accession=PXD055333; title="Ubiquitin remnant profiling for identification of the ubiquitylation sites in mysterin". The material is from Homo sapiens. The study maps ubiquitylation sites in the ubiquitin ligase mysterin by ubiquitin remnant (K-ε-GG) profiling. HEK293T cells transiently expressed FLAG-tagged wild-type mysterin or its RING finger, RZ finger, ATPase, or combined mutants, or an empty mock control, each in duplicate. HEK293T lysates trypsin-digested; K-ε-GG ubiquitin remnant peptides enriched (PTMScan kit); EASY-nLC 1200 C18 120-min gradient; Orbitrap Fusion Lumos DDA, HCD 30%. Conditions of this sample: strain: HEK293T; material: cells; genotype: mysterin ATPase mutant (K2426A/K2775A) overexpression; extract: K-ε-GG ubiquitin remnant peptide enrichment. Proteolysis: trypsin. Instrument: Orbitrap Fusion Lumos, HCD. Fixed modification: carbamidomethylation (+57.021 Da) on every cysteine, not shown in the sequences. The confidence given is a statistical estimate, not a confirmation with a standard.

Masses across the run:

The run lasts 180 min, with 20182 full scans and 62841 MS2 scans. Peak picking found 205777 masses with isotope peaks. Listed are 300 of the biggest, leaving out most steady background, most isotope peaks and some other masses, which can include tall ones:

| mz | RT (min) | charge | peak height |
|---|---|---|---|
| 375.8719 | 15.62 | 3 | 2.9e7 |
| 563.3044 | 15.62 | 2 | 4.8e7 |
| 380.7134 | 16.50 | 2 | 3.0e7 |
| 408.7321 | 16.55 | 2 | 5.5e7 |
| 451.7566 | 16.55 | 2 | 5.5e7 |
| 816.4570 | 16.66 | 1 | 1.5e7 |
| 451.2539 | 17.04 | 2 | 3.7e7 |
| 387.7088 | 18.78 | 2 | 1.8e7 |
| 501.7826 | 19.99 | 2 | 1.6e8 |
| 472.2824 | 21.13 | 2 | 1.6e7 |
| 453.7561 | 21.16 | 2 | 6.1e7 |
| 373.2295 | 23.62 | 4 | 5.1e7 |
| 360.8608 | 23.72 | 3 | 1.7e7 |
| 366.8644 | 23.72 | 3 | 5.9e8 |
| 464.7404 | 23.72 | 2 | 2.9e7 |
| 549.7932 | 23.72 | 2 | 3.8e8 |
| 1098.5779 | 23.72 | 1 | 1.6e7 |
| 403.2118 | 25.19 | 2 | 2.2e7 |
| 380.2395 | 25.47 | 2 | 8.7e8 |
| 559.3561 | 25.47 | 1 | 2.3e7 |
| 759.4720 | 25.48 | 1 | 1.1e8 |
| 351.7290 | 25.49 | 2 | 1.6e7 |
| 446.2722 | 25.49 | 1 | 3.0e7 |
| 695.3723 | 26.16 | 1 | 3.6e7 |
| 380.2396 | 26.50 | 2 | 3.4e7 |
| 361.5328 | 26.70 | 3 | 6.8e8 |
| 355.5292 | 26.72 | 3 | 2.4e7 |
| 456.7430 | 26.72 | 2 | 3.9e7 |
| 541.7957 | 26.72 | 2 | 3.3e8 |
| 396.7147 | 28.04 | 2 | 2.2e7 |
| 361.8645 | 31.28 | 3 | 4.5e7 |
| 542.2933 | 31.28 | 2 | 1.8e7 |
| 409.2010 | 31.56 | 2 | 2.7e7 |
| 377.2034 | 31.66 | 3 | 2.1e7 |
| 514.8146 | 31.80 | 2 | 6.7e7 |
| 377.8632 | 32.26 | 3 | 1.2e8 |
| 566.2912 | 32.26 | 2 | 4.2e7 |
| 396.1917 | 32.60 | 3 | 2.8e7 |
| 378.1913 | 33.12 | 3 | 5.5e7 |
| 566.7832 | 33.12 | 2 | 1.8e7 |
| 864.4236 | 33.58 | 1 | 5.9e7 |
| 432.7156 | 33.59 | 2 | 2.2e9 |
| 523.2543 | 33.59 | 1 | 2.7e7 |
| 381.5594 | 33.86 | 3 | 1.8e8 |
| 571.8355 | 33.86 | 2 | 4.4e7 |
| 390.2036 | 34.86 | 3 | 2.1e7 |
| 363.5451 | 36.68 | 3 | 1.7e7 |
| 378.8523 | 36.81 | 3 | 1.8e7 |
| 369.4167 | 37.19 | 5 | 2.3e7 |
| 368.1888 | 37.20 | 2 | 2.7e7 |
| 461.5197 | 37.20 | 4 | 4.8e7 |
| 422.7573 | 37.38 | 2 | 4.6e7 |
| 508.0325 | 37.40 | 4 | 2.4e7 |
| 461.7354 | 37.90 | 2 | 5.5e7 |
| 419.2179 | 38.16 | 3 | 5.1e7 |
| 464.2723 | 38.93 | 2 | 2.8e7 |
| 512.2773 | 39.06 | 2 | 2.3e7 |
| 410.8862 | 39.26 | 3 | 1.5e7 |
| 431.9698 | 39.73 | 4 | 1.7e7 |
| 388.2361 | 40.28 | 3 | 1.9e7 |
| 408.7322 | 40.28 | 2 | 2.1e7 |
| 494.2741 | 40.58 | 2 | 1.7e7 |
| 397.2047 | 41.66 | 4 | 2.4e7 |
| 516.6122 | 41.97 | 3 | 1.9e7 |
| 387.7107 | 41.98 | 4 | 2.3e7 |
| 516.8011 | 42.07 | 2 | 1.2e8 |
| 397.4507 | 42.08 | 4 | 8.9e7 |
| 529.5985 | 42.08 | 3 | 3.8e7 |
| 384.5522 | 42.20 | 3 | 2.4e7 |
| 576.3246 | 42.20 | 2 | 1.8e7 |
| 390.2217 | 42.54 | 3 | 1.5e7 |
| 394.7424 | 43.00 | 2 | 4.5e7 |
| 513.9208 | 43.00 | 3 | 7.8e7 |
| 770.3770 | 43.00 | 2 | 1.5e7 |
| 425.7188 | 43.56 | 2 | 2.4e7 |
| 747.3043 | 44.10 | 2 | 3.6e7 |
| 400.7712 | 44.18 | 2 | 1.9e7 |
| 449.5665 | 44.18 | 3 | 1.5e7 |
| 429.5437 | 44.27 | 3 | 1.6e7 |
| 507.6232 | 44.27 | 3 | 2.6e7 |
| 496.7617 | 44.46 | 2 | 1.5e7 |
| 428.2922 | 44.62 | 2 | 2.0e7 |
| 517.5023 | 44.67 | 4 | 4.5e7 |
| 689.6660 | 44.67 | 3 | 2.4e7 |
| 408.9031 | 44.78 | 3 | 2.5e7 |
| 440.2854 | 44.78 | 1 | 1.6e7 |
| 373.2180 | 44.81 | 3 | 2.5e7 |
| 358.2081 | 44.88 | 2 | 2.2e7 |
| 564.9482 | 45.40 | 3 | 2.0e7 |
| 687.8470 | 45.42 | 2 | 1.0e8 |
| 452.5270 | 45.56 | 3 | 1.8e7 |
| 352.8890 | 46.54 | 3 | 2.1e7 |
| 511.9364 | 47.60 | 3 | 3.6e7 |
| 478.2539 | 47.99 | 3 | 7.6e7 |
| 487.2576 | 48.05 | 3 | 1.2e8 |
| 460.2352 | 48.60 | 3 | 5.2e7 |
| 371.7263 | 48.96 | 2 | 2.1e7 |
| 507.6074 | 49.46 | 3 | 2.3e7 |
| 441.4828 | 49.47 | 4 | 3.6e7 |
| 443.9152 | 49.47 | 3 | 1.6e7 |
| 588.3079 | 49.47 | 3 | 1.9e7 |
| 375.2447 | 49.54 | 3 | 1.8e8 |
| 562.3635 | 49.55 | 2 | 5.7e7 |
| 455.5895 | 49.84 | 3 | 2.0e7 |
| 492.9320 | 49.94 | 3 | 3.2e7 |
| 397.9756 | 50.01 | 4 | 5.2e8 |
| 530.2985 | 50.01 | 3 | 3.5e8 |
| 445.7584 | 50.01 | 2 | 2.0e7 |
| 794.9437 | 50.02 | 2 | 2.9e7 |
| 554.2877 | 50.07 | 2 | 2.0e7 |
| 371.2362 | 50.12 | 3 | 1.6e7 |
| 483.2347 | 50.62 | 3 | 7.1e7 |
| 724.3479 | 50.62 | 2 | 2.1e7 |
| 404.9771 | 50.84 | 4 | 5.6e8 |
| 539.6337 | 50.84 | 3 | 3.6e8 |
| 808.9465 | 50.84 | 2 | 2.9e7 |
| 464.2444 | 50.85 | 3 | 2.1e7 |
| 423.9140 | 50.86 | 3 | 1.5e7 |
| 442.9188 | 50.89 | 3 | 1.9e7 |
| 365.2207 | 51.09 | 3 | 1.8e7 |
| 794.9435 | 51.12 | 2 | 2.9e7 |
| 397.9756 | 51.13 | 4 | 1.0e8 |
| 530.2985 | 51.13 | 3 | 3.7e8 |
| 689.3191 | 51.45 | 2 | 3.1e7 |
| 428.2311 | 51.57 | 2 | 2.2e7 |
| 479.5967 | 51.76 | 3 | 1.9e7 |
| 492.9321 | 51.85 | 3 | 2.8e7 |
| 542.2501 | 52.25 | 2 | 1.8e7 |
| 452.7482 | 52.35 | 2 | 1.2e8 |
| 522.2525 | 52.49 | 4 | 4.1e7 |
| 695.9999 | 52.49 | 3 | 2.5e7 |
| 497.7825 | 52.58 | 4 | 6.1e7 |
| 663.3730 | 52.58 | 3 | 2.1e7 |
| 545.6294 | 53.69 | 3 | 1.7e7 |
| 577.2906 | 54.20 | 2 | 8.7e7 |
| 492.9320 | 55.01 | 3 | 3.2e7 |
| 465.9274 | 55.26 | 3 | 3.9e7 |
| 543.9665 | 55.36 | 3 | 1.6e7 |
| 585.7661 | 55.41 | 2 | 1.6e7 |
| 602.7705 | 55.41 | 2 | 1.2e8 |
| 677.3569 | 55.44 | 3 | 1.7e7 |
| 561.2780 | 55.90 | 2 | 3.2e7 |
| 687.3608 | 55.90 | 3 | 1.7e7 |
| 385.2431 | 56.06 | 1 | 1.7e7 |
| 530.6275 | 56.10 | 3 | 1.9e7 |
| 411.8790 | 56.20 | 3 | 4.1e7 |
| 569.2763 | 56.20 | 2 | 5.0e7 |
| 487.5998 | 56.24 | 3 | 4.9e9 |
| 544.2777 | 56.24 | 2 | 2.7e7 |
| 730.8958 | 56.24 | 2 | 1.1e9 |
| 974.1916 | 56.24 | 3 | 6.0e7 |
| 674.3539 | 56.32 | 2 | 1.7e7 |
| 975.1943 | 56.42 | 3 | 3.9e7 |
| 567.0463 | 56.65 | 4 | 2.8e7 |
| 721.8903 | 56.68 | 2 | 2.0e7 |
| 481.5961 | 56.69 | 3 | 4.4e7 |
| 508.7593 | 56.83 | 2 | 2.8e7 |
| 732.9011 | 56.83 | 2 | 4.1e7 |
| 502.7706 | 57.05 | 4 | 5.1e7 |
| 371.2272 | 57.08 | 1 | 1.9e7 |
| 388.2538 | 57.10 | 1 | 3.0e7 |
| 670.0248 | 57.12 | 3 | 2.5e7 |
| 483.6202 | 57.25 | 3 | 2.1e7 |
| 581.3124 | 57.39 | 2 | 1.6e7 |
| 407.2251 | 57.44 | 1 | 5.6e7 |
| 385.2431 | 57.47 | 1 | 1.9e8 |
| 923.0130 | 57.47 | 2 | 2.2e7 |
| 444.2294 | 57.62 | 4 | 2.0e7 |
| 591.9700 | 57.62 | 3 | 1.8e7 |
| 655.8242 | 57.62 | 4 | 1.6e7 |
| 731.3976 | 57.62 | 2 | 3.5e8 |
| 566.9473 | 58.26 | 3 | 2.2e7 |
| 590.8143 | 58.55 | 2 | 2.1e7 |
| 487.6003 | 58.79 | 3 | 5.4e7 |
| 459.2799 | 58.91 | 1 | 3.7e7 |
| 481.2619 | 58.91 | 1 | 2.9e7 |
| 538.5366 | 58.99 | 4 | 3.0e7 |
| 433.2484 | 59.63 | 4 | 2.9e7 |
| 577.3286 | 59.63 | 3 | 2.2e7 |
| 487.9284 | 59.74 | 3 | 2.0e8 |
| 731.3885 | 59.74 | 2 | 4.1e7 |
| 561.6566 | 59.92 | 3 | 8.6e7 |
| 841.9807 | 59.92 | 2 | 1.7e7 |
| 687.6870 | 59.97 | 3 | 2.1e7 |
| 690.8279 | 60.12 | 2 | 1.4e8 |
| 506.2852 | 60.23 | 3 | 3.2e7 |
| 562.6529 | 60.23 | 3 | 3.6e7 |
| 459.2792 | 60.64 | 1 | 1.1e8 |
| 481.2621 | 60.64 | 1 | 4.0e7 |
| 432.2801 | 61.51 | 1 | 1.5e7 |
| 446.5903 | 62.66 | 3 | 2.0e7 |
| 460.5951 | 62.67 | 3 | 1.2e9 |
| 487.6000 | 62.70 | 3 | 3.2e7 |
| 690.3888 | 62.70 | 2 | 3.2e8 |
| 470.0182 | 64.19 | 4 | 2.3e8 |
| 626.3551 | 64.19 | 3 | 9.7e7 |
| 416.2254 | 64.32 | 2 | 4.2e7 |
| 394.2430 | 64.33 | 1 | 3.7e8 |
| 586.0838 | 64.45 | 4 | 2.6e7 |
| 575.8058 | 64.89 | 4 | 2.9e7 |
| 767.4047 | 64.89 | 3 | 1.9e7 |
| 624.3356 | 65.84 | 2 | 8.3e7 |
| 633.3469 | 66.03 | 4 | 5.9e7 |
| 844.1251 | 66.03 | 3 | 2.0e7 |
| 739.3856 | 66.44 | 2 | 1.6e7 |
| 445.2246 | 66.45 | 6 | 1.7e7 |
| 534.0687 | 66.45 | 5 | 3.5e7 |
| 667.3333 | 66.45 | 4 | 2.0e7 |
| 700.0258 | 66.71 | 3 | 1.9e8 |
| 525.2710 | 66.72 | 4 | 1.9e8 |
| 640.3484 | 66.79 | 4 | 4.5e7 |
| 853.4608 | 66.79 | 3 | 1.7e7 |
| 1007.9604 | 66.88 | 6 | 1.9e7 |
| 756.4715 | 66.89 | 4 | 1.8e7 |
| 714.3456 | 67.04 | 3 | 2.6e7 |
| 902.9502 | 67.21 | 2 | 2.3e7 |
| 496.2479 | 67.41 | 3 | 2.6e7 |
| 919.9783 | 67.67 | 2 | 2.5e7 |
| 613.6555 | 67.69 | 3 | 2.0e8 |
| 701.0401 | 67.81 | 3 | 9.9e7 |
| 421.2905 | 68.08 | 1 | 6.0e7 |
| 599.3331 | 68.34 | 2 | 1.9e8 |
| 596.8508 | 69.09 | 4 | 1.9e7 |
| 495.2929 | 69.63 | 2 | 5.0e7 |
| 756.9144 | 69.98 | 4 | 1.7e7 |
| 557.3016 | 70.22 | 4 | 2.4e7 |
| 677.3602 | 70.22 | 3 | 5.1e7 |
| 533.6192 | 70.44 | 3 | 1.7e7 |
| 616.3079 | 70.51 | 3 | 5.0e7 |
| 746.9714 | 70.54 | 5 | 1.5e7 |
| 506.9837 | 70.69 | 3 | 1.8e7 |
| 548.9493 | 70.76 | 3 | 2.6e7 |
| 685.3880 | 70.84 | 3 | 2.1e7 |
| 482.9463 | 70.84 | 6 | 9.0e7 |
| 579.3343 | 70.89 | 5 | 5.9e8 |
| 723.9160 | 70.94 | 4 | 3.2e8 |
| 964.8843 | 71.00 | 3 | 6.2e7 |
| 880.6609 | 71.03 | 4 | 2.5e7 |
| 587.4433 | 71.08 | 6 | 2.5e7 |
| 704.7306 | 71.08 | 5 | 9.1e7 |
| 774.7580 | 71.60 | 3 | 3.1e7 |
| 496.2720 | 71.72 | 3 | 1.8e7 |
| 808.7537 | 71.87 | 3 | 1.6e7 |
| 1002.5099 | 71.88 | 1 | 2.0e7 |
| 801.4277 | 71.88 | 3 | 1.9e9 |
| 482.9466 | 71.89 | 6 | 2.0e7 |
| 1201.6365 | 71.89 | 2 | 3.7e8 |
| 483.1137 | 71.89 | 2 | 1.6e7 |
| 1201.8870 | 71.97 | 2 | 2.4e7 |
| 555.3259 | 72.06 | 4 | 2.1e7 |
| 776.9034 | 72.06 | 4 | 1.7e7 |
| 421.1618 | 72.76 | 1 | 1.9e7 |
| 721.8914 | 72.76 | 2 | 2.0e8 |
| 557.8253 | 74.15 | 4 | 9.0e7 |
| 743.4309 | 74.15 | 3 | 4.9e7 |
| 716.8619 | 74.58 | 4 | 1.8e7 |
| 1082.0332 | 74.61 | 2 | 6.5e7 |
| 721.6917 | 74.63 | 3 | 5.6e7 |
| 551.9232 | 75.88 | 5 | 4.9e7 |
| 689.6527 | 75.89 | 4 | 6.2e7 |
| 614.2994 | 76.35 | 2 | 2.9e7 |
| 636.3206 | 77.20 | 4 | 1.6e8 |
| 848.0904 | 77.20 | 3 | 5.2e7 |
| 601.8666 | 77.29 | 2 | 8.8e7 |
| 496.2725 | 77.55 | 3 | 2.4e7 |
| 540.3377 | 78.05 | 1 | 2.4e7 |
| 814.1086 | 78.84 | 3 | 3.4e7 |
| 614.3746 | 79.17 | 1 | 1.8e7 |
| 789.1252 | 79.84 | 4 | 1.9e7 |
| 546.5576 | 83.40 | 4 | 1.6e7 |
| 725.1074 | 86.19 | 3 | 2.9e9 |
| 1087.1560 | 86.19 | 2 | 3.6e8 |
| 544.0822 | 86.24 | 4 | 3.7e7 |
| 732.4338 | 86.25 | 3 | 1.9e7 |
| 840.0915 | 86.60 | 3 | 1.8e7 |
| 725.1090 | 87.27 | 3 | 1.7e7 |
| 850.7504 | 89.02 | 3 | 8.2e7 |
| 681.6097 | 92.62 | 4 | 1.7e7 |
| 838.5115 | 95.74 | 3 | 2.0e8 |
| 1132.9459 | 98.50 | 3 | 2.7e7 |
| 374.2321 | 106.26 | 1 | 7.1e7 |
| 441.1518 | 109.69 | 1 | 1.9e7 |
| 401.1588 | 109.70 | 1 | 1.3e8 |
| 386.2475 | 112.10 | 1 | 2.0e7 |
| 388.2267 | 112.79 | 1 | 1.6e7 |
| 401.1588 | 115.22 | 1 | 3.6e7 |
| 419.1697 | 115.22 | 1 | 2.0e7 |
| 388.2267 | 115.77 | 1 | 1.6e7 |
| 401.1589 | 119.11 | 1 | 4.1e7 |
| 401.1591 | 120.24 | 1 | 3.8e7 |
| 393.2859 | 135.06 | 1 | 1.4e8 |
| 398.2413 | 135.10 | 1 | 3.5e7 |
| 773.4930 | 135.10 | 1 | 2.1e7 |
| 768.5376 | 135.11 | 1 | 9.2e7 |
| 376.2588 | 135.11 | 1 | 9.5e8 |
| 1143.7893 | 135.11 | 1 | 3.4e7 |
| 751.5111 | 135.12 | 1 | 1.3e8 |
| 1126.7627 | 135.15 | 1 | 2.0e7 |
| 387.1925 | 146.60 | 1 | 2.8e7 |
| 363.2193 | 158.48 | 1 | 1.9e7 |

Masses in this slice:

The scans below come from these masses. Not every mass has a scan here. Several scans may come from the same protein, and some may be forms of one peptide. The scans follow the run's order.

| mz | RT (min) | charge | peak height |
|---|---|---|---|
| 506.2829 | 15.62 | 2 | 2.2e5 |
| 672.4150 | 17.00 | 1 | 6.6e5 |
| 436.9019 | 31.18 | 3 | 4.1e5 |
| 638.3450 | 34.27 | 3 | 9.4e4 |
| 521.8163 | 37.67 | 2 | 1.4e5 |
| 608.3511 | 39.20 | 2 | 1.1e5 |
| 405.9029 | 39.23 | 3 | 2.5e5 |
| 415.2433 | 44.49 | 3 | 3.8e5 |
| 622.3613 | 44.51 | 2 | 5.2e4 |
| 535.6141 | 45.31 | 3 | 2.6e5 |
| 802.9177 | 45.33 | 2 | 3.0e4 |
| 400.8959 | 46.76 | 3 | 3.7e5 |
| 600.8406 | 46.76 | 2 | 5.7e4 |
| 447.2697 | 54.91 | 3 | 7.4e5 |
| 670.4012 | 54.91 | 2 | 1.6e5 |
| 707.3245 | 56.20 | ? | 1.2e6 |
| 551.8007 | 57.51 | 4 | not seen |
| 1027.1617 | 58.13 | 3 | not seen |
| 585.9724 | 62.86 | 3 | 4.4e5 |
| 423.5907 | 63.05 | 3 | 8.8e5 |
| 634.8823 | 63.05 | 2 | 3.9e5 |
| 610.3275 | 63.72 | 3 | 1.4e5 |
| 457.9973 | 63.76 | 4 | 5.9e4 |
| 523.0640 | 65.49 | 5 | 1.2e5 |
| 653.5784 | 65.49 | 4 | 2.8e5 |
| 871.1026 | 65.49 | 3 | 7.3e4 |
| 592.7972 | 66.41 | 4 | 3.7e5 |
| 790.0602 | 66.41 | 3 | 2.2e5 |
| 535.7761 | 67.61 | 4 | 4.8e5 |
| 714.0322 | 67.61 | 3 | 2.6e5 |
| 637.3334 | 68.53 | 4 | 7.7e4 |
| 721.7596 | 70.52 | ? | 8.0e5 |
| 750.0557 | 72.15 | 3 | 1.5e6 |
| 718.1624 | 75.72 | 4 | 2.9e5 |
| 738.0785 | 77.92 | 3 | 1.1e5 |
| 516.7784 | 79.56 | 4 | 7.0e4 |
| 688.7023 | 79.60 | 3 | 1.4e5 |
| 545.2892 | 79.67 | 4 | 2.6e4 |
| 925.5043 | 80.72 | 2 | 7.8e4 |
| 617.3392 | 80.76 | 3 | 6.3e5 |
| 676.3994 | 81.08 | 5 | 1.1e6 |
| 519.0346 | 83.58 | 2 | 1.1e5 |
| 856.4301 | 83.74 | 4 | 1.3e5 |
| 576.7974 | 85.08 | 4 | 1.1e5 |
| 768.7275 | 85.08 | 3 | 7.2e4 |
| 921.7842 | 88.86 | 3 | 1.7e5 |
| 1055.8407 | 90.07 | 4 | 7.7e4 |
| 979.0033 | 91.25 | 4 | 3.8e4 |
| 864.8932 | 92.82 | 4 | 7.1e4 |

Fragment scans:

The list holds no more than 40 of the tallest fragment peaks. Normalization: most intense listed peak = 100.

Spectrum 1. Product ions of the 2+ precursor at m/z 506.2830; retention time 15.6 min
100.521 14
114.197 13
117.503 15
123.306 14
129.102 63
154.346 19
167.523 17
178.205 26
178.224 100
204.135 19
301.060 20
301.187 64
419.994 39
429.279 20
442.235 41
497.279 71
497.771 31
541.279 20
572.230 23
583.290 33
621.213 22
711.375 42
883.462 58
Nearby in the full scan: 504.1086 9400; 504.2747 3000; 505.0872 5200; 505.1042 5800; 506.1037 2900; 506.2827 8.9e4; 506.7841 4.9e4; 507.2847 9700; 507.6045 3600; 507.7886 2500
Marked peaks: precursor-H2O++ 497.279 | y(3) 301.187 | y(1)-H2O 129.102 | y(8) 883.462 | b(6) 711.375 | y(8)++ 442.235 | b(5) 583.290 | precursor-NH3++ 497.771 | y(4) 429.279 | y(2) 204.135
ID: KTESHKPGK (prob. 99%)

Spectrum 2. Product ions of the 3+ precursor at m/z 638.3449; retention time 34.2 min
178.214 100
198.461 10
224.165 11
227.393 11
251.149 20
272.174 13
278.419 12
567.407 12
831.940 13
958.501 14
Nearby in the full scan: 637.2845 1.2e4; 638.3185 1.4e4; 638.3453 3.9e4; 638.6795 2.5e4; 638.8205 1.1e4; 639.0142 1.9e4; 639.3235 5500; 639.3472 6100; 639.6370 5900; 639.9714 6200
Marked peaks: b(2) 251.149 | y(15)++ 831.940 | y(2) 272.174
ID: LHATTSTASK(+114.04)VNTSKPR (prob. 35%); alternatively LHATTSTASKVNTSK(+114.04)PR (prob. 25%)

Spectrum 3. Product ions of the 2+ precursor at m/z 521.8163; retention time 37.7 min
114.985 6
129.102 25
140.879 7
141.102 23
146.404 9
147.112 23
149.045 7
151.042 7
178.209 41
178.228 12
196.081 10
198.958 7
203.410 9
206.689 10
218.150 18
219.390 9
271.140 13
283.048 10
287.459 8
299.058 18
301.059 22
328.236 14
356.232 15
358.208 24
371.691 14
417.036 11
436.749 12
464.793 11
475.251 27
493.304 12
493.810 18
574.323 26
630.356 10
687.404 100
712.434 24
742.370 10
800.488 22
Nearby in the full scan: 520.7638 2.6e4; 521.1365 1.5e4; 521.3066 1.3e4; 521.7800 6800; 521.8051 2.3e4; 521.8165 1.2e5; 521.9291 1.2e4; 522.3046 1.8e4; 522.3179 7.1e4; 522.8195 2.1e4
Marked peaks: y(6) 687.404 | y(5) 574.323 | y(1)-H2O 129.102 | y(1) 147.112 | y(7) 800.488 | y(2) 218.150 | b(2) 356.232 | a(2) 328.236
ID: K(+114.04)LLDLQAK (prob. 99%)

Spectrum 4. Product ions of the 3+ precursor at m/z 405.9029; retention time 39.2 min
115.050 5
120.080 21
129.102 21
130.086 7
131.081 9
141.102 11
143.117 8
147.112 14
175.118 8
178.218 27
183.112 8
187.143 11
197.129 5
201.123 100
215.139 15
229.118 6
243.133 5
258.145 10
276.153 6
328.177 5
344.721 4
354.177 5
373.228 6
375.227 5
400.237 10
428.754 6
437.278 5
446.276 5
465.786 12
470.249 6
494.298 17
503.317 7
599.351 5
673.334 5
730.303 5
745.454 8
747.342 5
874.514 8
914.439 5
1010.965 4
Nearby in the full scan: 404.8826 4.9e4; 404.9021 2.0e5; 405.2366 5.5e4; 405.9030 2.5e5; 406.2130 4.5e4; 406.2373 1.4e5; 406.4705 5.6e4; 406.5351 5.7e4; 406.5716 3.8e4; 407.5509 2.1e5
Marked peaks: a(2) 201.123 | y(1)-H2O 129.102 | y(7)++ 494.298 | internal LE-CO 215.139 | y(1) 147.112 | y(2)-H2O 258.145 | y(6) 874.514 | y(5) 745.454 | y(4) 503.317 | y(1)-NH3 130.086 | y(5)++ 373.228 | y(2) 276.153 | y(6)-H2O++ 428.754 | b(2) 229.118 | internal LE 243.133 | y(3) 375.227 | internal EK(+114.04)KV 599.351
ID: DILEK(+114.04)KVEK (prob. 90%); alternatively DILEKK(+114.04)VEK (prob. 10%)

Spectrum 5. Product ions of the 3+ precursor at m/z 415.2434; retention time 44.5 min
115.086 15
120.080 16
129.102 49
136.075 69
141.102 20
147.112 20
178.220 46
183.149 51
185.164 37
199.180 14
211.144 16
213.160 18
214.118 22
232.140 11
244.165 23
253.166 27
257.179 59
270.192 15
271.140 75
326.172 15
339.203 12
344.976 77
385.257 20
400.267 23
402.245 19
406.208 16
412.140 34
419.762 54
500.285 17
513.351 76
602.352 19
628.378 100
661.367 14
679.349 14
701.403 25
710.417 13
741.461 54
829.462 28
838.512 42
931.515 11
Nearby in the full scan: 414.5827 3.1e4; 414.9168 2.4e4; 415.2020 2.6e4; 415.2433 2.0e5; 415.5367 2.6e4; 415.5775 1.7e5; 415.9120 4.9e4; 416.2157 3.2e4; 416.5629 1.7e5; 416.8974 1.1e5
Marked peaks: y(5) 628.378 | y(4) 513.351 | immonium Y 136.075 | y(4)++ 257.179 | y(6) 741.461 | y(7)++ 419.762 | internal PL-CO 183.149 | y(1)-H2O 129.102 | y(7) 838.512 | y(3) 400.267 | y(2) 244.165 | y(1) 147.112 | internal PL 211.144 | b(2) 406.208 | internal LR 270.192 | internal PLD 326.172
ID: YK(+114.04)PLDLRPK (prob. 99%)

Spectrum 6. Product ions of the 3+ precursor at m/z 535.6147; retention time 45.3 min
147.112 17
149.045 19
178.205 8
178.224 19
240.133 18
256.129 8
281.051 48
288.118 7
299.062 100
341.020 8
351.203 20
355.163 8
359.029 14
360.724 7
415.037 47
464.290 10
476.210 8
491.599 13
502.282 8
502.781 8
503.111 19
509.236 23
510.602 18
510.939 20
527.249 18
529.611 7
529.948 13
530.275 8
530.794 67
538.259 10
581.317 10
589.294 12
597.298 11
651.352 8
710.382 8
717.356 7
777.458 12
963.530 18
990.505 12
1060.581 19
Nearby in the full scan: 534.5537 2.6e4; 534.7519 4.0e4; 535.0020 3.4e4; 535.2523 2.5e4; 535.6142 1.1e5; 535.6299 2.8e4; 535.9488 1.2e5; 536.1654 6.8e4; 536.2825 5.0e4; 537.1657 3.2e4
Marked peaks: y(9)++ 530.794 | y(3) 351.203 | y(9) 1060.581 | b(2)-H2O 240.133 | y(8) 963.530 | b(5)-H2O 527.249 | y(1) 147.112 | precursor-H2O+++ isotope 529.948 | y(6) 777.458 | internal PGEK(+114.04)A 597.298 | y(10)++ 581.317 | y(4) 464.290 | internal PGEK(+114.04)AL 710.382 | internal TPG 256.129 | b(3)-H2O 355.163 | precursor-H2O+++ 529.611 | internal DAT 288.118
ID: EKDATPGEK(+114.04)ALGFK (prob. 99%)

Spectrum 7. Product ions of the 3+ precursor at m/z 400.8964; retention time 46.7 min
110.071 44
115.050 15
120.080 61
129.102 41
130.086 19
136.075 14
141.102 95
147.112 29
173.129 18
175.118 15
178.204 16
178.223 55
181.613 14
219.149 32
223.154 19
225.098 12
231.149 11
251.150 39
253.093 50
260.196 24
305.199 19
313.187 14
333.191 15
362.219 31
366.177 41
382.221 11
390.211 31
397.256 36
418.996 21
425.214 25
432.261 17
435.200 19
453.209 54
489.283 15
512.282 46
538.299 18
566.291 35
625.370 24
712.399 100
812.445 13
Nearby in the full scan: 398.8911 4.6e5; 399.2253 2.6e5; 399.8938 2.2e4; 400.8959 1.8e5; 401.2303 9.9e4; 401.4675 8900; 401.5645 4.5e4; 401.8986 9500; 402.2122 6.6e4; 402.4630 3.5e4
Marked peaks: y(6) 712.399 | immonium F 120.080 | internal SLDH 453.209 | y(4) 512.282 | immonium H 110.071 | internal LDH 366.177 | y(1)-H2O 129.102 | y(3) 397.256 | a(2) 362.219 | b(2) 390.211 | y(1) 147.112 | y(5) 625.370 | y(2) 260.196 | y(1)-NH3 130.086 | b(3) 489.283 | y(5)++ 313.187
ID: K(+114.04)FVSLDHIK (prob. 99%)

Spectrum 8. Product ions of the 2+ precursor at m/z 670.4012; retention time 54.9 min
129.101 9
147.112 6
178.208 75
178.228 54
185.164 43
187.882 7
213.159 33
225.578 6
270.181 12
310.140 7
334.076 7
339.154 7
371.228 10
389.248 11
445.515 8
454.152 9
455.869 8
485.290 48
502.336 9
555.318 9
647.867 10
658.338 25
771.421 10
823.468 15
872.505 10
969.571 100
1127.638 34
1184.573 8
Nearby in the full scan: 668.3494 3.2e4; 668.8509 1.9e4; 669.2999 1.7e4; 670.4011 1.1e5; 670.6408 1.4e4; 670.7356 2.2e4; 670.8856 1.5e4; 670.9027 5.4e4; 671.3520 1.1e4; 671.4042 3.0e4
Marked peaks: y(8) 969.571 | y(8)++ 485.290 | a(2) 185.164 | y(10) 1127.638 | b(2) 213.159 | b(3) 270.181 | y(2) 389.248 | b(4) 371.228 | y(1)-H2O 129.101 | y(10)-H2O++ 555.318 | y(3) 502.336 | y(1) 147.112
ID: LVGTPGAELLK(+114.04)K (prob. 99%)

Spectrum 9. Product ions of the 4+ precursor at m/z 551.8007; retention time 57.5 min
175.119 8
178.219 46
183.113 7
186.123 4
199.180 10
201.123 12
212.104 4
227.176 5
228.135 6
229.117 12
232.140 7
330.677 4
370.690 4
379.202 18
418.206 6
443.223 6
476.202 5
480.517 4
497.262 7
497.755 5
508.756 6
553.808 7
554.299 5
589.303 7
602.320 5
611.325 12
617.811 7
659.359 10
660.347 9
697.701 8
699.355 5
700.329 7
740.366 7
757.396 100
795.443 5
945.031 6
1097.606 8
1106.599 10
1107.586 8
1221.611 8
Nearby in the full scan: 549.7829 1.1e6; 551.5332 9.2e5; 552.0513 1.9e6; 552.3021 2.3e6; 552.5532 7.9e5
Marked peaks: y(6) 757.396 | y(6)++ 379.202 | b(10)++ 611.325 | b(2) 229.117 | a(2) 201.123 | internal LI-CO 199.180 | y(16)+++ 659.359 | y(5) 660.347 | b(10) 1221.611 | y(17)+++ 697.701 | y(9) 1097.606 | y(1) 175.119 | b(9) 1107.586 | y(6)-NH3 740.366 | y(3) 418.206 | y(15)++ 945.031 | internal IN 228.135 | internal LI 227.176 | y(13)++ 795.443 | b(9)++ 554.299 | b(8)++ 497.755 | b(10)-H2O++ 602.320 | y(6)-NH3++ 370.690 | y(5)++ 330.677 | internal PN 212.104
ID: LDSGK(+114.04)ELHINLIPNKQDR (prob. 99%)

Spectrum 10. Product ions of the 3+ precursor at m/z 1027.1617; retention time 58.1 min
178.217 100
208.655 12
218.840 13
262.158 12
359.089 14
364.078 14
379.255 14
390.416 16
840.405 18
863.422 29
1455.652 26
Marked peaks: y(8) 863.422 | y(14) 1455.652 | b(7) 840.405
ID: THTCQVIIENVSK(+114.04)STSTSEPTTGCSLK (prob. 60%)

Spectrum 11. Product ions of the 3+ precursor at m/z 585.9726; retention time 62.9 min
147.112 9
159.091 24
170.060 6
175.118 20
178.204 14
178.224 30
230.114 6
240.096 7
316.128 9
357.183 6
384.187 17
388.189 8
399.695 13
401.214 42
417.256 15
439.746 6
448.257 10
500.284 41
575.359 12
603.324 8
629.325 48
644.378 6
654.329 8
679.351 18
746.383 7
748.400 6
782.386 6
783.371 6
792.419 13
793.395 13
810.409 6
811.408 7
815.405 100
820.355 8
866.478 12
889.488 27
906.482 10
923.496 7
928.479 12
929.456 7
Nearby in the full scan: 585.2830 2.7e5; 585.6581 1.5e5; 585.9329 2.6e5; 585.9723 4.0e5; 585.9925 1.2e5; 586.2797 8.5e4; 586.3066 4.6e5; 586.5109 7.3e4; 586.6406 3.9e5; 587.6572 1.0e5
Marked peaks: y(6) 815.405 | y(5) 629.325 | y(3) 401.214 | y(4) 500.284 | immonium W 159.091 | y(1) 175.118 | y(3)-NH3 384.187 | y(6)-NH3++ 399.695 | internal WE 316.128 | b(7)-H2O 923.496 | b(2)-H2O 240.096 | a(2) 230.114 | b(6)-H2O 810.409
ID: QELNK(+114.04)TIWEVPER (prob. 99%)

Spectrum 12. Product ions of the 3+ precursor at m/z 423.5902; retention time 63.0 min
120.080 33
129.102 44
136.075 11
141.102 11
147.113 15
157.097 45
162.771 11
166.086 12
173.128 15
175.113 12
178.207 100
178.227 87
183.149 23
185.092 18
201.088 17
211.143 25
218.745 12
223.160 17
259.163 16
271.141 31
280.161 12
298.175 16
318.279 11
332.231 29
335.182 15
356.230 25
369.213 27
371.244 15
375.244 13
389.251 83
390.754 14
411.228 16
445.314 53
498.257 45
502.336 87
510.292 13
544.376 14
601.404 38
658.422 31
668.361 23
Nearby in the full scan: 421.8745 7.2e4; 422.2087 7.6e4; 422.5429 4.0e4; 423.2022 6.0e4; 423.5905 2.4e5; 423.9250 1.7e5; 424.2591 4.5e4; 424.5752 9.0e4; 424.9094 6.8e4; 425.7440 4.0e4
Marked peaks: y(3) 502.336 | y(2) 389.251 | b(5) 498.257 | a(2) 157.097 | y(1)-H2O 129.102 | y(4) 601.404 | y(5) 658.422 | b(4) 369.213 | b(7) 668.361 | b(2) 185.092 | b(3) 298.175 | y(1) 147.113 | b(3)-H2O 280.161
ID: SPLAELGVLK(+114.04)K (prob. 98%)

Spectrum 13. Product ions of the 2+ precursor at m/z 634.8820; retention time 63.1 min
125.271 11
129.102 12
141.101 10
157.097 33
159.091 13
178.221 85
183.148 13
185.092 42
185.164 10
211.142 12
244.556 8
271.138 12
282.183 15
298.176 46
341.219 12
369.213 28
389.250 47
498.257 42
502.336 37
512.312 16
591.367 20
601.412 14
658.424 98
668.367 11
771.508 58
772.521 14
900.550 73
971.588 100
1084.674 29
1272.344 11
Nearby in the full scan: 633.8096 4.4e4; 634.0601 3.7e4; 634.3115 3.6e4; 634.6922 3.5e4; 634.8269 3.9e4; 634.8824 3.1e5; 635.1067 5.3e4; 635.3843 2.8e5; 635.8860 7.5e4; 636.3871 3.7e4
The same neutral mass as scan 12, in a different charge state and at about the same time. Shared peaks include that scan's b(2), b(3), b(4), b(5), b(7), y(2), y(3) and y(5).
Marked peaks: y(8) 971.588 | y(5) 658.424 | y(7) 900.550 | y(6) 771.508 | y(2) 389.250 | b(3) 298.176 | b(2) 185.092 | b(5) 498.257 | y(3) 502.336 | a(2) 157.097 | y(9) 1084.674 | b(4) 369.213 | y(10)++ 591.367 | internal PLA 282.183 | internal PL-CO 183.148 | y(1)-H2O 129.102 | internal PL 211.142 | a(4) 341.219 | b(7) 668.367
ID: SPLAELGVLK(+114.04)K (prob. 95%)

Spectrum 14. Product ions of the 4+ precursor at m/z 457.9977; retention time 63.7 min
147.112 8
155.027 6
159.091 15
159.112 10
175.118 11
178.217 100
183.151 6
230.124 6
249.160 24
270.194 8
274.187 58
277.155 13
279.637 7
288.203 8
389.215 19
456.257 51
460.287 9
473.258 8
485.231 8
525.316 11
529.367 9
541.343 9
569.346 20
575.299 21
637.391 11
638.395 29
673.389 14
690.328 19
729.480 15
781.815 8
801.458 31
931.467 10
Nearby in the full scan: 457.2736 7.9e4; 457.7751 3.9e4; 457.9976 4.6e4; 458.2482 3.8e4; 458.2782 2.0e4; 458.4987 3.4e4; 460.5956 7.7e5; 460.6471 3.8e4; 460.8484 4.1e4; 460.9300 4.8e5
Marked peaks: y(2) 274.187 | b(4) 456.257 | y(4) 575.299 | b(5) 569.346 | y(5) 690.328 | y(3) 389.215 | immonium W 159.091 | y(1) 175.118 | y(7) 931.467 | b(2) 270.194 | y(4)-NH3++ 279.637
ID: RLEGLSK(+114.04)QLDWDVR (prob. 99%)

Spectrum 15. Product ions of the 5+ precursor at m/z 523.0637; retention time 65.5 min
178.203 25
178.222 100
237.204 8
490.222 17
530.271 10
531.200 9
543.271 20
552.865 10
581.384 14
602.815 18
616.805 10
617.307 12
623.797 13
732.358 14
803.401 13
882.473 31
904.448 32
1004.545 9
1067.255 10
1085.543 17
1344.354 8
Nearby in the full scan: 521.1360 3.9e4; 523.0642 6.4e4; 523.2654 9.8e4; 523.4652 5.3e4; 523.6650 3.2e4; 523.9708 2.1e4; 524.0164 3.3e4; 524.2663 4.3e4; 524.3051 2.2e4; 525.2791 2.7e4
Marked peaks: y(7) 904.448 | b(11)++ 543.271 | b(11) 1085.543 | y(4) 490.222 | y(5) 732.358 | y(6) 803.401 | b(12)++ isotope 617.307 | b(12)++ 616.805
ID: DKVAGHSLGYGFVNYVTAK(+114.04)DAER (prob. 90%)

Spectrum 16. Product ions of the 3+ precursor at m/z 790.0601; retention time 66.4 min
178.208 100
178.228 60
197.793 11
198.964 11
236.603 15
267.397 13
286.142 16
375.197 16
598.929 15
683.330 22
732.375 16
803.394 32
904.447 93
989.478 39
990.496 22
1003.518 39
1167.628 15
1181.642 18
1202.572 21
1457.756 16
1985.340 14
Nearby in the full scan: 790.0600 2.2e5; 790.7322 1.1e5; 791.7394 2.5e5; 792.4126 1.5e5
Compared with scan 15, the neutral mass is about 243.12 Da lighter. The peaks in common include that scan's y(5), y(6) and y(7).
Marked peaks: y(7) 904.447 | y(8) 1003.518 | b(10) 989.478 | y(6) 803.394 | b(13)++ 683.330 | b(12) 1202.572 | y(3) 375.197 | y(5) 732.375
ID: VAGHSLGYGFVNYVTAK(+114.04)DAER (prob. 90%)

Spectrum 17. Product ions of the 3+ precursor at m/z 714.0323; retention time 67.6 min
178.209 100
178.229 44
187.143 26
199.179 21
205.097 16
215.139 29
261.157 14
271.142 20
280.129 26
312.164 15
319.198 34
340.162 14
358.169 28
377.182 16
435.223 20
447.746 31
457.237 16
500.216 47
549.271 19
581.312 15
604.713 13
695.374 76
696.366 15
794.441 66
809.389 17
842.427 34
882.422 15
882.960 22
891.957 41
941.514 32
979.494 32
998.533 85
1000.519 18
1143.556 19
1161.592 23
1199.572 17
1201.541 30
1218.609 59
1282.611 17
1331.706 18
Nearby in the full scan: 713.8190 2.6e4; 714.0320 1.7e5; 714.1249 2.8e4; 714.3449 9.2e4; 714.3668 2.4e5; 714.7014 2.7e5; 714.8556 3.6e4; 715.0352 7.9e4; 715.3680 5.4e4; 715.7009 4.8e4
Marked peaks: y(9) 998.533 | y(6) 695.374 | y(7) 794.441 | y(11) 1218.609 | y(17)++ 891.957 | y(3) 319.198 | y(16)++ 842.427 | y(8) 941.514 | b(9) 979.494 | b(2) 358.169 | y(10) 1161.592 | y(17)-H2O++ 882.960 | internal YVTA 435.223 | y(12) 1331.706 | b(7) 809.389 | b(11) 1199.572 | b(3) 457.237 | internal GF 205.097 | internal VNY 377.182 | y(10)++ 581.312 | b(2)-H2O 340.162
ID: DK(+114.04)VAGHSLGYGFVNYVTAK (prob. 99%)

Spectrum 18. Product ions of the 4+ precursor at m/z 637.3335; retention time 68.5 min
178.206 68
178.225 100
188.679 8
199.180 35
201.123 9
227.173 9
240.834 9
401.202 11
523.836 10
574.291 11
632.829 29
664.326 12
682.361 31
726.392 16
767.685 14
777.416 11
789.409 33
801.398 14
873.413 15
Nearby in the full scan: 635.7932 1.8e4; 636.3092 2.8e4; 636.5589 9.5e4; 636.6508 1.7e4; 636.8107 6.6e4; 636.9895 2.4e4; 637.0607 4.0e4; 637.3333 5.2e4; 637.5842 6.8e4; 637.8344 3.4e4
Marked peaks: y(14)++ 789.409 | y(12)++ 682.361 | y(11)++ 632.829 | y(7) 801.398 | y(7)++ 401.202 | y(10)-H2O++ 574.291
ID: QEILENK(+114.04)DVVVQHVHFDGLGR (prob. 60%)

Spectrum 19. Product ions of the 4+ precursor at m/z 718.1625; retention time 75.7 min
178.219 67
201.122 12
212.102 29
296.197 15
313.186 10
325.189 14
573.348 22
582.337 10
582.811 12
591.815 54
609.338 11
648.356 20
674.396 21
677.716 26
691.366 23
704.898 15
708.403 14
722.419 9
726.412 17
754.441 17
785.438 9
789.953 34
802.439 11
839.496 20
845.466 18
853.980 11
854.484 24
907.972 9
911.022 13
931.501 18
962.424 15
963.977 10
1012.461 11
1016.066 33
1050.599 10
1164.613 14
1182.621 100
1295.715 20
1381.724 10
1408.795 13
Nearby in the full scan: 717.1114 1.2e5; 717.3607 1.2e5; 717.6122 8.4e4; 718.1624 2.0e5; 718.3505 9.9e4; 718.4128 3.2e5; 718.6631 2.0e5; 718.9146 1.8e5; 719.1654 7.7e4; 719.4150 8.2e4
Marked peaks: y(8) 1182.621 | y(8)++ 591.815 | y(12)++ 789.953 | y(16)++ 1016.066 | internal PN 212.102 | y(16)+++ 677.716 | y(9) 1295.715 | b(9) 839.496 | y(9)++ 648.356 | y(13)-NH3++ 845.466 | y(11)++ 754.441 | b(8) 726.412 | y(10)++ 704.898 | b(3)-H2O 296.197 | y(8)-H2O 1164.613 | internal LPN 325.189 | b(8)-H2O 708.403 | y(10) 1408.795 | b(2) 201.122 | y(8)-H2O++ 582.811 | b(7)-H2O 609.338 | y(13)++ 853.980 | internal IAQ 313.186 | b(11) 1050.599 | internal PK(+114.04)K(+114.04) 582.337
ID: VTIAQGGVLPNIQAVLLPK(+114.04)K(+114.04)TESHK (prob. 30%)

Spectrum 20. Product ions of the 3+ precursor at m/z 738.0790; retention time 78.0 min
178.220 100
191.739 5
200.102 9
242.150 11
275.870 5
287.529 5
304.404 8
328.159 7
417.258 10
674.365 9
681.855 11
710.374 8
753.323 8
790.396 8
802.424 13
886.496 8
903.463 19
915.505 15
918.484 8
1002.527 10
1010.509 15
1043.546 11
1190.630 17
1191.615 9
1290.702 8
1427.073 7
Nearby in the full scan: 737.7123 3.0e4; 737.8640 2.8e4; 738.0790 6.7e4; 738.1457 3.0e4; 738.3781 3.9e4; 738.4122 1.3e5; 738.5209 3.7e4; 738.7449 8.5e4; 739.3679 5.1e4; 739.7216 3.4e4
Marked peaks: y(8) 1190.630 | y(6) 915.505 | y(5) 802.424 | y(7) 1043.546 | y(2) 417.258 | b(2) 200.102 | y(4) 674.365 | y(13)++ 886.496 | b(3) 328.159
ID: AQQLLQLQVFQLQQEK(+114.04)R (prob. 99%)

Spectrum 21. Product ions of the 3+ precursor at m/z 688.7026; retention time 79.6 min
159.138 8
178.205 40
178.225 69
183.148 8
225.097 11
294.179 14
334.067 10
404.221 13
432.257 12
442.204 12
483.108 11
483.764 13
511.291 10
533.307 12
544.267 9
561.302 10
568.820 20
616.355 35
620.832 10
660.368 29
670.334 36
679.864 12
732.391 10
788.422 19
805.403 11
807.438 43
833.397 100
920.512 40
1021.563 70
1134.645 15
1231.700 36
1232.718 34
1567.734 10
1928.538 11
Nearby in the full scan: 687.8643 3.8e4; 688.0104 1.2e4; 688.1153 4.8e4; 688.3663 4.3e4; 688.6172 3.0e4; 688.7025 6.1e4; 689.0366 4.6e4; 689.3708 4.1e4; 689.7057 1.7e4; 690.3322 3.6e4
Marked peaks: b(7) 833.397 | y(8) 1021.563 | y(6) 807.438 | y(7) 920.512 | y(10) 1231.700 | b(6) 670.334 | y(10)++ 616.355 | y(5) 660.368 | y(9) 1134.645 | y(6)++ 404.221 | y(3) 432.257 | b(2) 225.097 | a(7) 805.403 | y(8)++ 511.291 | b(11)-NH3++ 620.832 | y(4) 561.302 | y(4)-NH3 544.267
ID: HSQFIGYPITLFVEKER (prob. 99%)

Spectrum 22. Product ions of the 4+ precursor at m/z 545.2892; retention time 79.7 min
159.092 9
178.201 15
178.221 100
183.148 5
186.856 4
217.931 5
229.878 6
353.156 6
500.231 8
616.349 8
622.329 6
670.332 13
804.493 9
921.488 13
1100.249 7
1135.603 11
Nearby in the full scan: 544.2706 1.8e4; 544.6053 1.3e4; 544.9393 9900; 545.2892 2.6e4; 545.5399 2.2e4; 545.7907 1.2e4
Against scan 21, this peptide measures about 114.04 Da heavier. Shared peaks include scan 21's b(6). Shifted by that mass: scan 21's y(6) to 921.488, y(8) to 1135.603.
Marked peaks: b(6) 670.332 | y(6) 921.488 | y(8) 1135.603 | b(4) 500.231 | y(9)-NH3++ 616.349 | b(3) 353.156
ID: HSQFIGYPITLFVEK(+114.04)ER (prob. 90%)

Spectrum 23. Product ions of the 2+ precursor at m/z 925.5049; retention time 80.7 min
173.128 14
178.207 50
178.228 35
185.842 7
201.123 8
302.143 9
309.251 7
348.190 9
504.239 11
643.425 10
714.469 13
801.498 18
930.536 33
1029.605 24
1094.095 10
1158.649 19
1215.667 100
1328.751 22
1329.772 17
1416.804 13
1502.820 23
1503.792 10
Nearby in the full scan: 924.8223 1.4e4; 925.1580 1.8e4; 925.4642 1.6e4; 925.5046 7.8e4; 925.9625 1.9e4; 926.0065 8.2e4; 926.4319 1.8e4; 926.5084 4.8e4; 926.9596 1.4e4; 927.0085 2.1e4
Marked peaks: y(10) 1215.667 | y(7) 930.536 | y(8) 1029.605 | y(13) 1502.820 | y(11) 1328.751 | y(9) 1158.649 | y(6) 801.498 | a(2) 173.128 | y(5) 714.469 | y(4) 643.425 | b(3) 348.190 | b(2) 201.123
ID: SLFSSIGEVESAK(+114.04)LIR (prob. 99%)

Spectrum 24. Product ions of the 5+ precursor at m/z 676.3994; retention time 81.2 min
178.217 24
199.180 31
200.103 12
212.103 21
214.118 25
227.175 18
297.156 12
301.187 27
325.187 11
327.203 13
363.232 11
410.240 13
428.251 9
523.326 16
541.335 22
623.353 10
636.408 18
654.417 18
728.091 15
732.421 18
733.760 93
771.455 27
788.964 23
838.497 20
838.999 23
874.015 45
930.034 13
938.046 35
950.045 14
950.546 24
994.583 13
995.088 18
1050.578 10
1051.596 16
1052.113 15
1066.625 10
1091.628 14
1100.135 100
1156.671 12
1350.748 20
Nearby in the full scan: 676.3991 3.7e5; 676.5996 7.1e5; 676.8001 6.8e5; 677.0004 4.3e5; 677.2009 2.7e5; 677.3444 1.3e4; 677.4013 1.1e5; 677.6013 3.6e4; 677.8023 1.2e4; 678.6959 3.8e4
Marked peaks: y(19)++ 1100.135 | y(19)+++ 733.760 | y(15)++ 874.015 | y(16)++ 938.046 | a(2) 199.180 | y(20)+++ 771.455 | y(3) 301.187 | internal GGV 214.118 | y(14)++ isotope 838.999 | y(13)++ 788.964 | b(6) 541.335 | internal PN 212.103 | y(14)++ 838.497 | y(11) 1350.748 | b(7) 654.417 | y(17)++ isotope 995.088 | b(2) 227.175 | b(7)-H2O 636.408 | y(12)++ 732.421 | b(6)-H2O 523.326 | y(19)-NH3++ 1091.628 | internal LGGV 327.203 | y(17)++ 994.583 | y(20)++ 1156.671 | internal AQ 200.103 | internal LPN 325.187 | b(12) 1066.625 | internal PNIQAV 623.353
ID: LLGGVTIAQGGVLPNIQAVLLPKK(+114.04)TESHKPGK (prob. 35%); alternatively LLGGVTIAQGGVLPNIQAVLLPKKTESHK(+114.04)PGK (prob. 35%); alternatively LLGGVTIAQGGVLPNIQAVLLPK(+114.04)KTESHKPGK (prob. 15%)

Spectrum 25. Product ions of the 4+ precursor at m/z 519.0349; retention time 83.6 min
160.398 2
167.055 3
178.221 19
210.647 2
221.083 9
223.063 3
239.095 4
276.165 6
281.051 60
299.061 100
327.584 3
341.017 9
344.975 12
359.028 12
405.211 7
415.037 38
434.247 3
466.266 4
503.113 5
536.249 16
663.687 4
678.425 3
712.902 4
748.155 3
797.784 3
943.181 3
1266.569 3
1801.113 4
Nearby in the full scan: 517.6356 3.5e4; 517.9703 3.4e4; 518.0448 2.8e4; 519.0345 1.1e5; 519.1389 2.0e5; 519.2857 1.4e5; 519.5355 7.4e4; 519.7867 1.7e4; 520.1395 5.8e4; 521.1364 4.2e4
Marked peaks: y(4) 536.249 | y(3) 405.211 | y(2) 276.165 | b(11)++ 712.902
ID: K(+114.04)FVSLDHIKELLMETR (prob. 80%); alternatively KFVSLDHIK(+114.04)ELLMETR (prob. 10%)

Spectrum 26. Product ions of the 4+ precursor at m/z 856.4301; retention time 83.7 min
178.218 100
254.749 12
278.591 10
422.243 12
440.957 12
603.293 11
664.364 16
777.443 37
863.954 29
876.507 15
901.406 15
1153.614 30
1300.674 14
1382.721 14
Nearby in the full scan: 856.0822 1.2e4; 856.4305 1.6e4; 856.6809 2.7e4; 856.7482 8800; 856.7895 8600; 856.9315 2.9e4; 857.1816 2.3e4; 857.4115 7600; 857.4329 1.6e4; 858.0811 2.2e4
Marked peaks: y(6) 777.443 | y(9) 1153.614 | y(14)++ 863.954 | y(5) 664.364 | y(7) 876.507 | y(10) 1300.674
ID: ETLQEGPKQEALQEDPLESFNYVLSK(+114.04)STK (prob. 55%)

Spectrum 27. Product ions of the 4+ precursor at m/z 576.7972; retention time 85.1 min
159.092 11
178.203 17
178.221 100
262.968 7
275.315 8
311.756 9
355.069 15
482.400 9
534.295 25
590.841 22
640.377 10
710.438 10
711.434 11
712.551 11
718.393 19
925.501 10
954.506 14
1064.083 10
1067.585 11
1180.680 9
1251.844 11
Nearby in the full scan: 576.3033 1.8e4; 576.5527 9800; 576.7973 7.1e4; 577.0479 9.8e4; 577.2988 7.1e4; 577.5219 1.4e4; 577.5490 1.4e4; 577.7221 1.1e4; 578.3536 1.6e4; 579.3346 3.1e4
Marked peaks: y(8)++ 534.295 | y(9)++ 590.841 | y(7) 954.506 | immonium W 159.092 | y(8) 1067.585 | y(10)++ 640.377 | y(5) 710.438 | y(9) 1180.680
ID: GQEFVWDYVILDEAHK(+114.04)IK (prob. 85%)

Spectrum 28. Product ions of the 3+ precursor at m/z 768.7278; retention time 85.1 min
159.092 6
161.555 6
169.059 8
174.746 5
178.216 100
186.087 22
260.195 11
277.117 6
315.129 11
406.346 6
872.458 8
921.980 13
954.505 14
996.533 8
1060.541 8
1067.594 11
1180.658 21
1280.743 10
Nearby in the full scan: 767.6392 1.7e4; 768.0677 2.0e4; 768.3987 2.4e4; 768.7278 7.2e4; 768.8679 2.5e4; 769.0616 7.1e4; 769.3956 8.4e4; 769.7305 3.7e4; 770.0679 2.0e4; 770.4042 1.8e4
The same neutral mass as scan 27, in a different charge state and at about the same time. The peaks in common include scan 27's y(7), y(8) and y(9).
Marked peaks: b(2) 186.087 | y(9) 1180.658 | y(7) 954.505 | y(14)++ 921.980 | b(3) 315.129 | y(8) 1067.594 | y(2) 260.195 | b(2)-NH3 169.059 | y(13)++ 872.458 | internal EF 277.117 | immonium W 159.092
ID: GQEFVWDYVILDEAHK(+114.04)IK (prob. 90%)

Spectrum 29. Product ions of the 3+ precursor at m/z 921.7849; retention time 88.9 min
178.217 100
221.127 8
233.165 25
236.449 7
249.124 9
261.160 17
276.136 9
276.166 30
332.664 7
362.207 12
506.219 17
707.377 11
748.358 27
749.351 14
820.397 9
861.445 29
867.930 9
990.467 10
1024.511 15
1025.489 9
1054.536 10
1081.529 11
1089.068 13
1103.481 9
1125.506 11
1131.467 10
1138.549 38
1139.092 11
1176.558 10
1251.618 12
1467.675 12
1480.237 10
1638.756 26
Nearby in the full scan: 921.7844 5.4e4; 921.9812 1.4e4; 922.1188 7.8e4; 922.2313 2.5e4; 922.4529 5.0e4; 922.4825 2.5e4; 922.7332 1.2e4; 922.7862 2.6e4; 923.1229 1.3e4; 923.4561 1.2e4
Marked peaks: y(8) 1138.549 | y(2) 276.166 | y(6) 861.445 | y(5) 748.358 | y(13) 1638.756 | a(2) 233.165 | b(2) 261.160 | y(4) 506.219 | y(7) 1024.511 | b(3) 362.207 | y(9) 1251.618 | y(16)++ 990.467 | internal FT 249.124 | y(14)-NH3++ 867.930 | internal FQ 276.136 | internal FT-CO 221.127
ID: LFTFQFNNLGNTDINYIK(+114.04)DDTR (prob. 99%)

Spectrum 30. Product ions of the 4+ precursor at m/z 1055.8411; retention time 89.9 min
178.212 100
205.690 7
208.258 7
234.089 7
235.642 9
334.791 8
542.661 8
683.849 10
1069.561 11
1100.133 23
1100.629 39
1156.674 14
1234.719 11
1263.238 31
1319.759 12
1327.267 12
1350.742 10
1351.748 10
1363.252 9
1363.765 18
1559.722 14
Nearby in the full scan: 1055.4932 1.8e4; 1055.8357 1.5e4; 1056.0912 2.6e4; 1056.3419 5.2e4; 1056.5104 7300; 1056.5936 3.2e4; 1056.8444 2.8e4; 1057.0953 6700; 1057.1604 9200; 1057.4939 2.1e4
Marked peaks: y(19)++ isotope 1100.629 | y(23)++ 1263.238 | y(19)++ 1100.133 | y(20)++ 1156.674 | y(24)++ 1327.267 | y(22)++ 1234.719 | b(9) 1069.561 | y(11) isotope 1351.748 | b(13)-NH3++ 683.849 | y(11) 1350.742
ID: NDEELNKLLGGVTIAQGGVLPNIQAVLLPKKTESHK(+114.04)PGK (prob. 25%); alternatively NDEELNKLLGGVTIAQGGVLPNIQAVLLPKK(+114.04)TESHKPGK (prob. 20%); alternatively NDEELNKLLGGVTIAQGGVLPNIQAVLLPK(+114.04)KTESHKPGK (prob. 10%)

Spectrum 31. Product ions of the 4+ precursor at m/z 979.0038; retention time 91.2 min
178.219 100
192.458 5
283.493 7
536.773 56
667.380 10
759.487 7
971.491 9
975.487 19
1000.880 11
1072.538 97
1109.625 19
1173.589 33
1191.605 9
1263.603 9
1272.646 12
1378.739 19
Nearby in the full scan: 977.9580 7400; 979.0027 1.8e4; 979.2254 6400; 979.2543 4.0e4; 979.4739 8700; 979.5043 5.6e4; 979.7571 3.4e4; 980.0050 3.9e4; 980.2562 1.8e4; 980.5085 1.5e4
Marked peaks: y(10) 1072.538 | y(10)++ 536.773 | y(11) 1173.589 | y(9) 975.487 | b(10) 1109.625 | y(12) 1272.646 | b(7) 667.380 | b(23)-H2O++ 1191.605
ID: ASLGPLQSK(+114.04)LPTAPFGCAPGTSFLQVTPPTSQNTTAR (prob. 60%)

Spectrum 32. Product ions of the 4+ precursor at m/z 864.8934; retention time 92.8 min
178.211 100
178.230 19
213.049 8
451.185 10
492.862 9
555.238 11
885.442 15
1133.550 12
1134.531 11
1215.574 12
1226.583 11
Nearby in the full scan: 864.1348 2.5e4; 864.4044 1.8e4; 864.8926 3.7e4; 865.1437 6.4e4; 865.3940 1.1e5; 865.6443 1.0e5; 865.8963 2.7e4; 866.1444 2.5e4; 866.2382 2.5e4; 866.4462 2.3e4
Marked peaks: y(14)++ 885.442 | y(18)++ 1133.550 | y(10) 1226.583 | b(5) 555.238
ID: NPDDITNEEYGEFYK(+114.04)SLTNDWEDHLAVK (prob. 55%)

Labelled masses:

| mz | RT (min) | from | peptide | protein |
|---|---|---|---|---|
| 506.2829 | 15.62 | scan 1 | KTESHKPGK | H2AC21 |
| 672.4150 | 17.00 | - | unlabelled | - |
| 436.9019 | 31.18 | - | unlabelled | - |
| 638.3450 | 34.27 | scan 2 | LHATTSTASK(+114.04)VNTSKPR (only a guess) | ZNF280C, if the peptide is right |
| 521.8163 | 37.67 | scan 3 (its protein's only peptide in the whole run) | K(+114.04)LLDLQAK | CENPI (rests on one peptide) |
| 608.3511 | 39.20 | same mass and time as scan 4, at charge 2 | DILEK(+114.04)KVEK (site uncertain) | HSP90AA1 |
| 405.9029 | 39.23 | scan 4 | DILEK(+114.04)KVEK (site uncertain) | HSP90AA1 |
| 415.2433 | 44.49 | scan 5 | YK(+114.04)PLDLRPK | RPL35 |
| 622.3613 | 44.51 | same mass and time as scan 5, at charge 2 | YK(+114.04)PLDLRPK | RPL35 |
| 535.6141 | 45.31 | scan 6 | EKDATPGEK(+114.04)ALGFK | ERCC6L |
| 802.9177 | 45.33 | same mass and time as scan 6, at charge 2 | EKDATPGEK(+114.04)ALGFK | ERCC6L |
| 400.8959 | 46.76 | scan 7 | K(+114.04)FVSLDHIK | ERCC6L |
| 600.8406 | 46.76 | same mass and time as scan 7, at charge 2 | K(+114.04)FVSLDHIK | ERCC6L |
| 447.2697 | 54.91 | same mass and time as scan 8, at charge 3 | LVGTPGAELLK(+114.04)K | MAPK14 |
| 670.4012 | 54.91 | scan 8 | LVGTPGAELLK(+114.04)K | MAPK14 |
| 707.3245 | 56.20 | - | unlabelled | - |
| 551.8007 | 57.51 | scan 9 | LDSGK(+114.04)ELHINLIPNKQDR | HSP90AA1 |
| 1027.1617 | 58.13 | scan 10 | THTCQVIIENVSK(+114.04)STSTSEPTTGCSLK (uncertain) | ZNF280C, if the peptide is right |
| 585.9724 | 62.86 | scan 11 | QELNK(+114.04)TIWEVPER | MAPK14 |
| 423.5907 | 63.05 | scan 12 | SPLAELGVLK(+114.04)K | ERCC6L |
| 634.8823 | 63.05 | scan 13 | SPLAELGVLK(+114.04)K | ERCC6L |
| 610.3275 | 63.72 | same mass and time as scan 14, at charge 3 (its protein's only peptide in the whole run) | RLEGLSK(+114.04)QLDWDVR | CERS6 (rests on one peptide) |
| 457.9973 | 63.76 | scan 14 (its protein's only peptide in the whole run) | RLEGLSK(+114.04)QLDWDVR | CERS6 (rests on one peptide) |
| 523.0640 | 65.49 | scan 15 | DKVAGHSLGYGFVNYVTAK(+114.04)DAER | ELAVL1 |
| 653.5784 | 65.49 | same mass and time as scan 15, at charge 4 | DKVAGHSLGYGFVNYVTAK(+114.04)DAER | ELAVL1 |
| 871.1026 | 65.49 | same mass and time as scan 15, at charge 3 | DKVAGHSLGYGFVNYVTAK(+114.04)DAER | ELAVL1 |
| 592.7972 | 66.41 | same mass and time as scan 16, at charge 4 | VAGHSLGYGFVNYVTAK(+114.04)DAER | ELAVL1 |
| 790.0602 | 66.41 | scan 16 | VAGHSLGYGFVNYVTAK(+114.04)DAER | ELAVL1 |
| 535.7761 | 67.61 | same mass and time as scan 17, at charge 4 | DK(+114.04)VAGHSLGYGFVNYVTAK | ELAVL1 |
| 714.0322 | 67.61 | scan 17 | DK(+114.04)VAGHSLGYGFVNYVTAK | ELAVL1 |
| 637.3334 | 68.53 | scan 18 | QEILENK(+114.04)DVVVQHVHFDGLGR (uncertain) | SAMM50, if the peptide is right |
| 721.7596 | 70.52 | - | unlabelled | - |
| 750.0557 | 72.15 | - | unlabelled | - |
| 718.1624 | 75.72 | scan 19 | VTIAQGGVLPNIQAVLLPK(+114.04)K(+114.04)TESHK (only a guess) | H2AC21 (or a close relative), if the peptide is right |
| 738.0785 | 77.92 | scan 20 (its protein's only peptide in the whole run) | AQQLLQLQVFQLQQEK(+114.04)R | LZTS2 (rests on one peptide) |
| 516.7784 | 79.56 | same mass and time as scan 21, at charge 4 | HSQFIGYPITLFVEKER | HSP90AA1 |
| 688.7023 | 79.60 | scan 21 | HSQFIGYPITLFVEKER | HSP90AA1 |
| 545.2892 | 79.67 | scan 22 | HSQFIGYPITLFVEK(+114.04)ER | HSP90AA1 |
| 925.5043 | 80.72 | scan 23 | SLFSSIGEVESAK(+114.04)LIR | ELAVL1 |
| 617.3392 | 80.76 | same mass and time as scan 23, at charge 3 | SLFSSIGEVESAK(+114.04)LIR | ELAVL1 |
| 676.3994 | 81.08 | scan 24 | LLGGVTIAQGGVLPNIQAVLLPKK(+114.04)TESHKPGK (site uncertain) | H2AC21 |
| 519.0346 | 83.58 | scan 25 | K(+114.04)FVSLDHIKELLMETR (site uncertain) | ERCC6L |
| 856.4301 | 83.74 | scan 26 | ETLQEGPKQEALQEDPLESFNYVLSK(+114.04)STK (uncertain) | ERCC6L, if the peptide is right |
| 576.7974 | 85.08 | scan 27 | GQEFVWDYVILDEAHK(+114.04)IK | ERCC6L |
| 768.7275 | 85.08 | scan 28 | GQEFVWDYVILDEAHK(+114.04)IK | ERCC6L |
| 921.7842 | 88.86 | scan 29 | LFTFQFNNLGNTDINYIK(+114.04)DDTR | USP15 |
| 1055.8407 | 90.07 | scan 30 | NDEELNKLLGGVTIAQGGVLPNIQAVLLPKKTESHK(+114.04)PGK (only a guess) | H2AC21, if the peptide is right |
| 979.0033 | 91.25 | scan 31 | ASLGPLQSK(+114.04)LPTAPFGCAPGTSFLQVTPPTSQNTTAR (uncertain) | ZNF280C, if the peptide is right |
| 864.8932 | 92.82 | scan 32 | NPDDITNEEYGEFYK(+114.04)SLTNDWEDHLAVK (uncertain) | HSP90AA1, if the peptide is right |

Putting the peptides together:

- Scans 1 and 24: 2 peptides of Histone H2A type 2-B (H2AC21, Q8IUE6). These scans cover residues 97-128 of its 130 residues. Scans 19 and 30 may belong here too.
- Scans 4, 9, 21 and 22: 3 peptides of Heat shock protein HSP 90-alpha (HSP90AA1, P07900). These scans cover residues 70-87, 210-226 and 577-585 of its 732 residues. Scan 32 may belong here too.
- Scans 6, 7, 12, 13, 25, 27 and 28: 5 peptides of DNA excision repair protein ERCC-6-like (ERCC6L, Q2NKX8). These scans cover residues 217-234, 299-312 and 383-409 of its 1250 residues. Scan 26 may belong here too.
- Scans 8 and 11: 2 peptides of Mitogen-activated protein kinase 14 (MAPK14, Q16539). These scans cover residues 11-23 and 238-249 of its 360 residues.
- Scans 15, 16, 17 and 23: 4 peptides of ELAV-like protein 1 (ELAVL1, Q15717). These scans cover residues 38-76 of its 326 residues.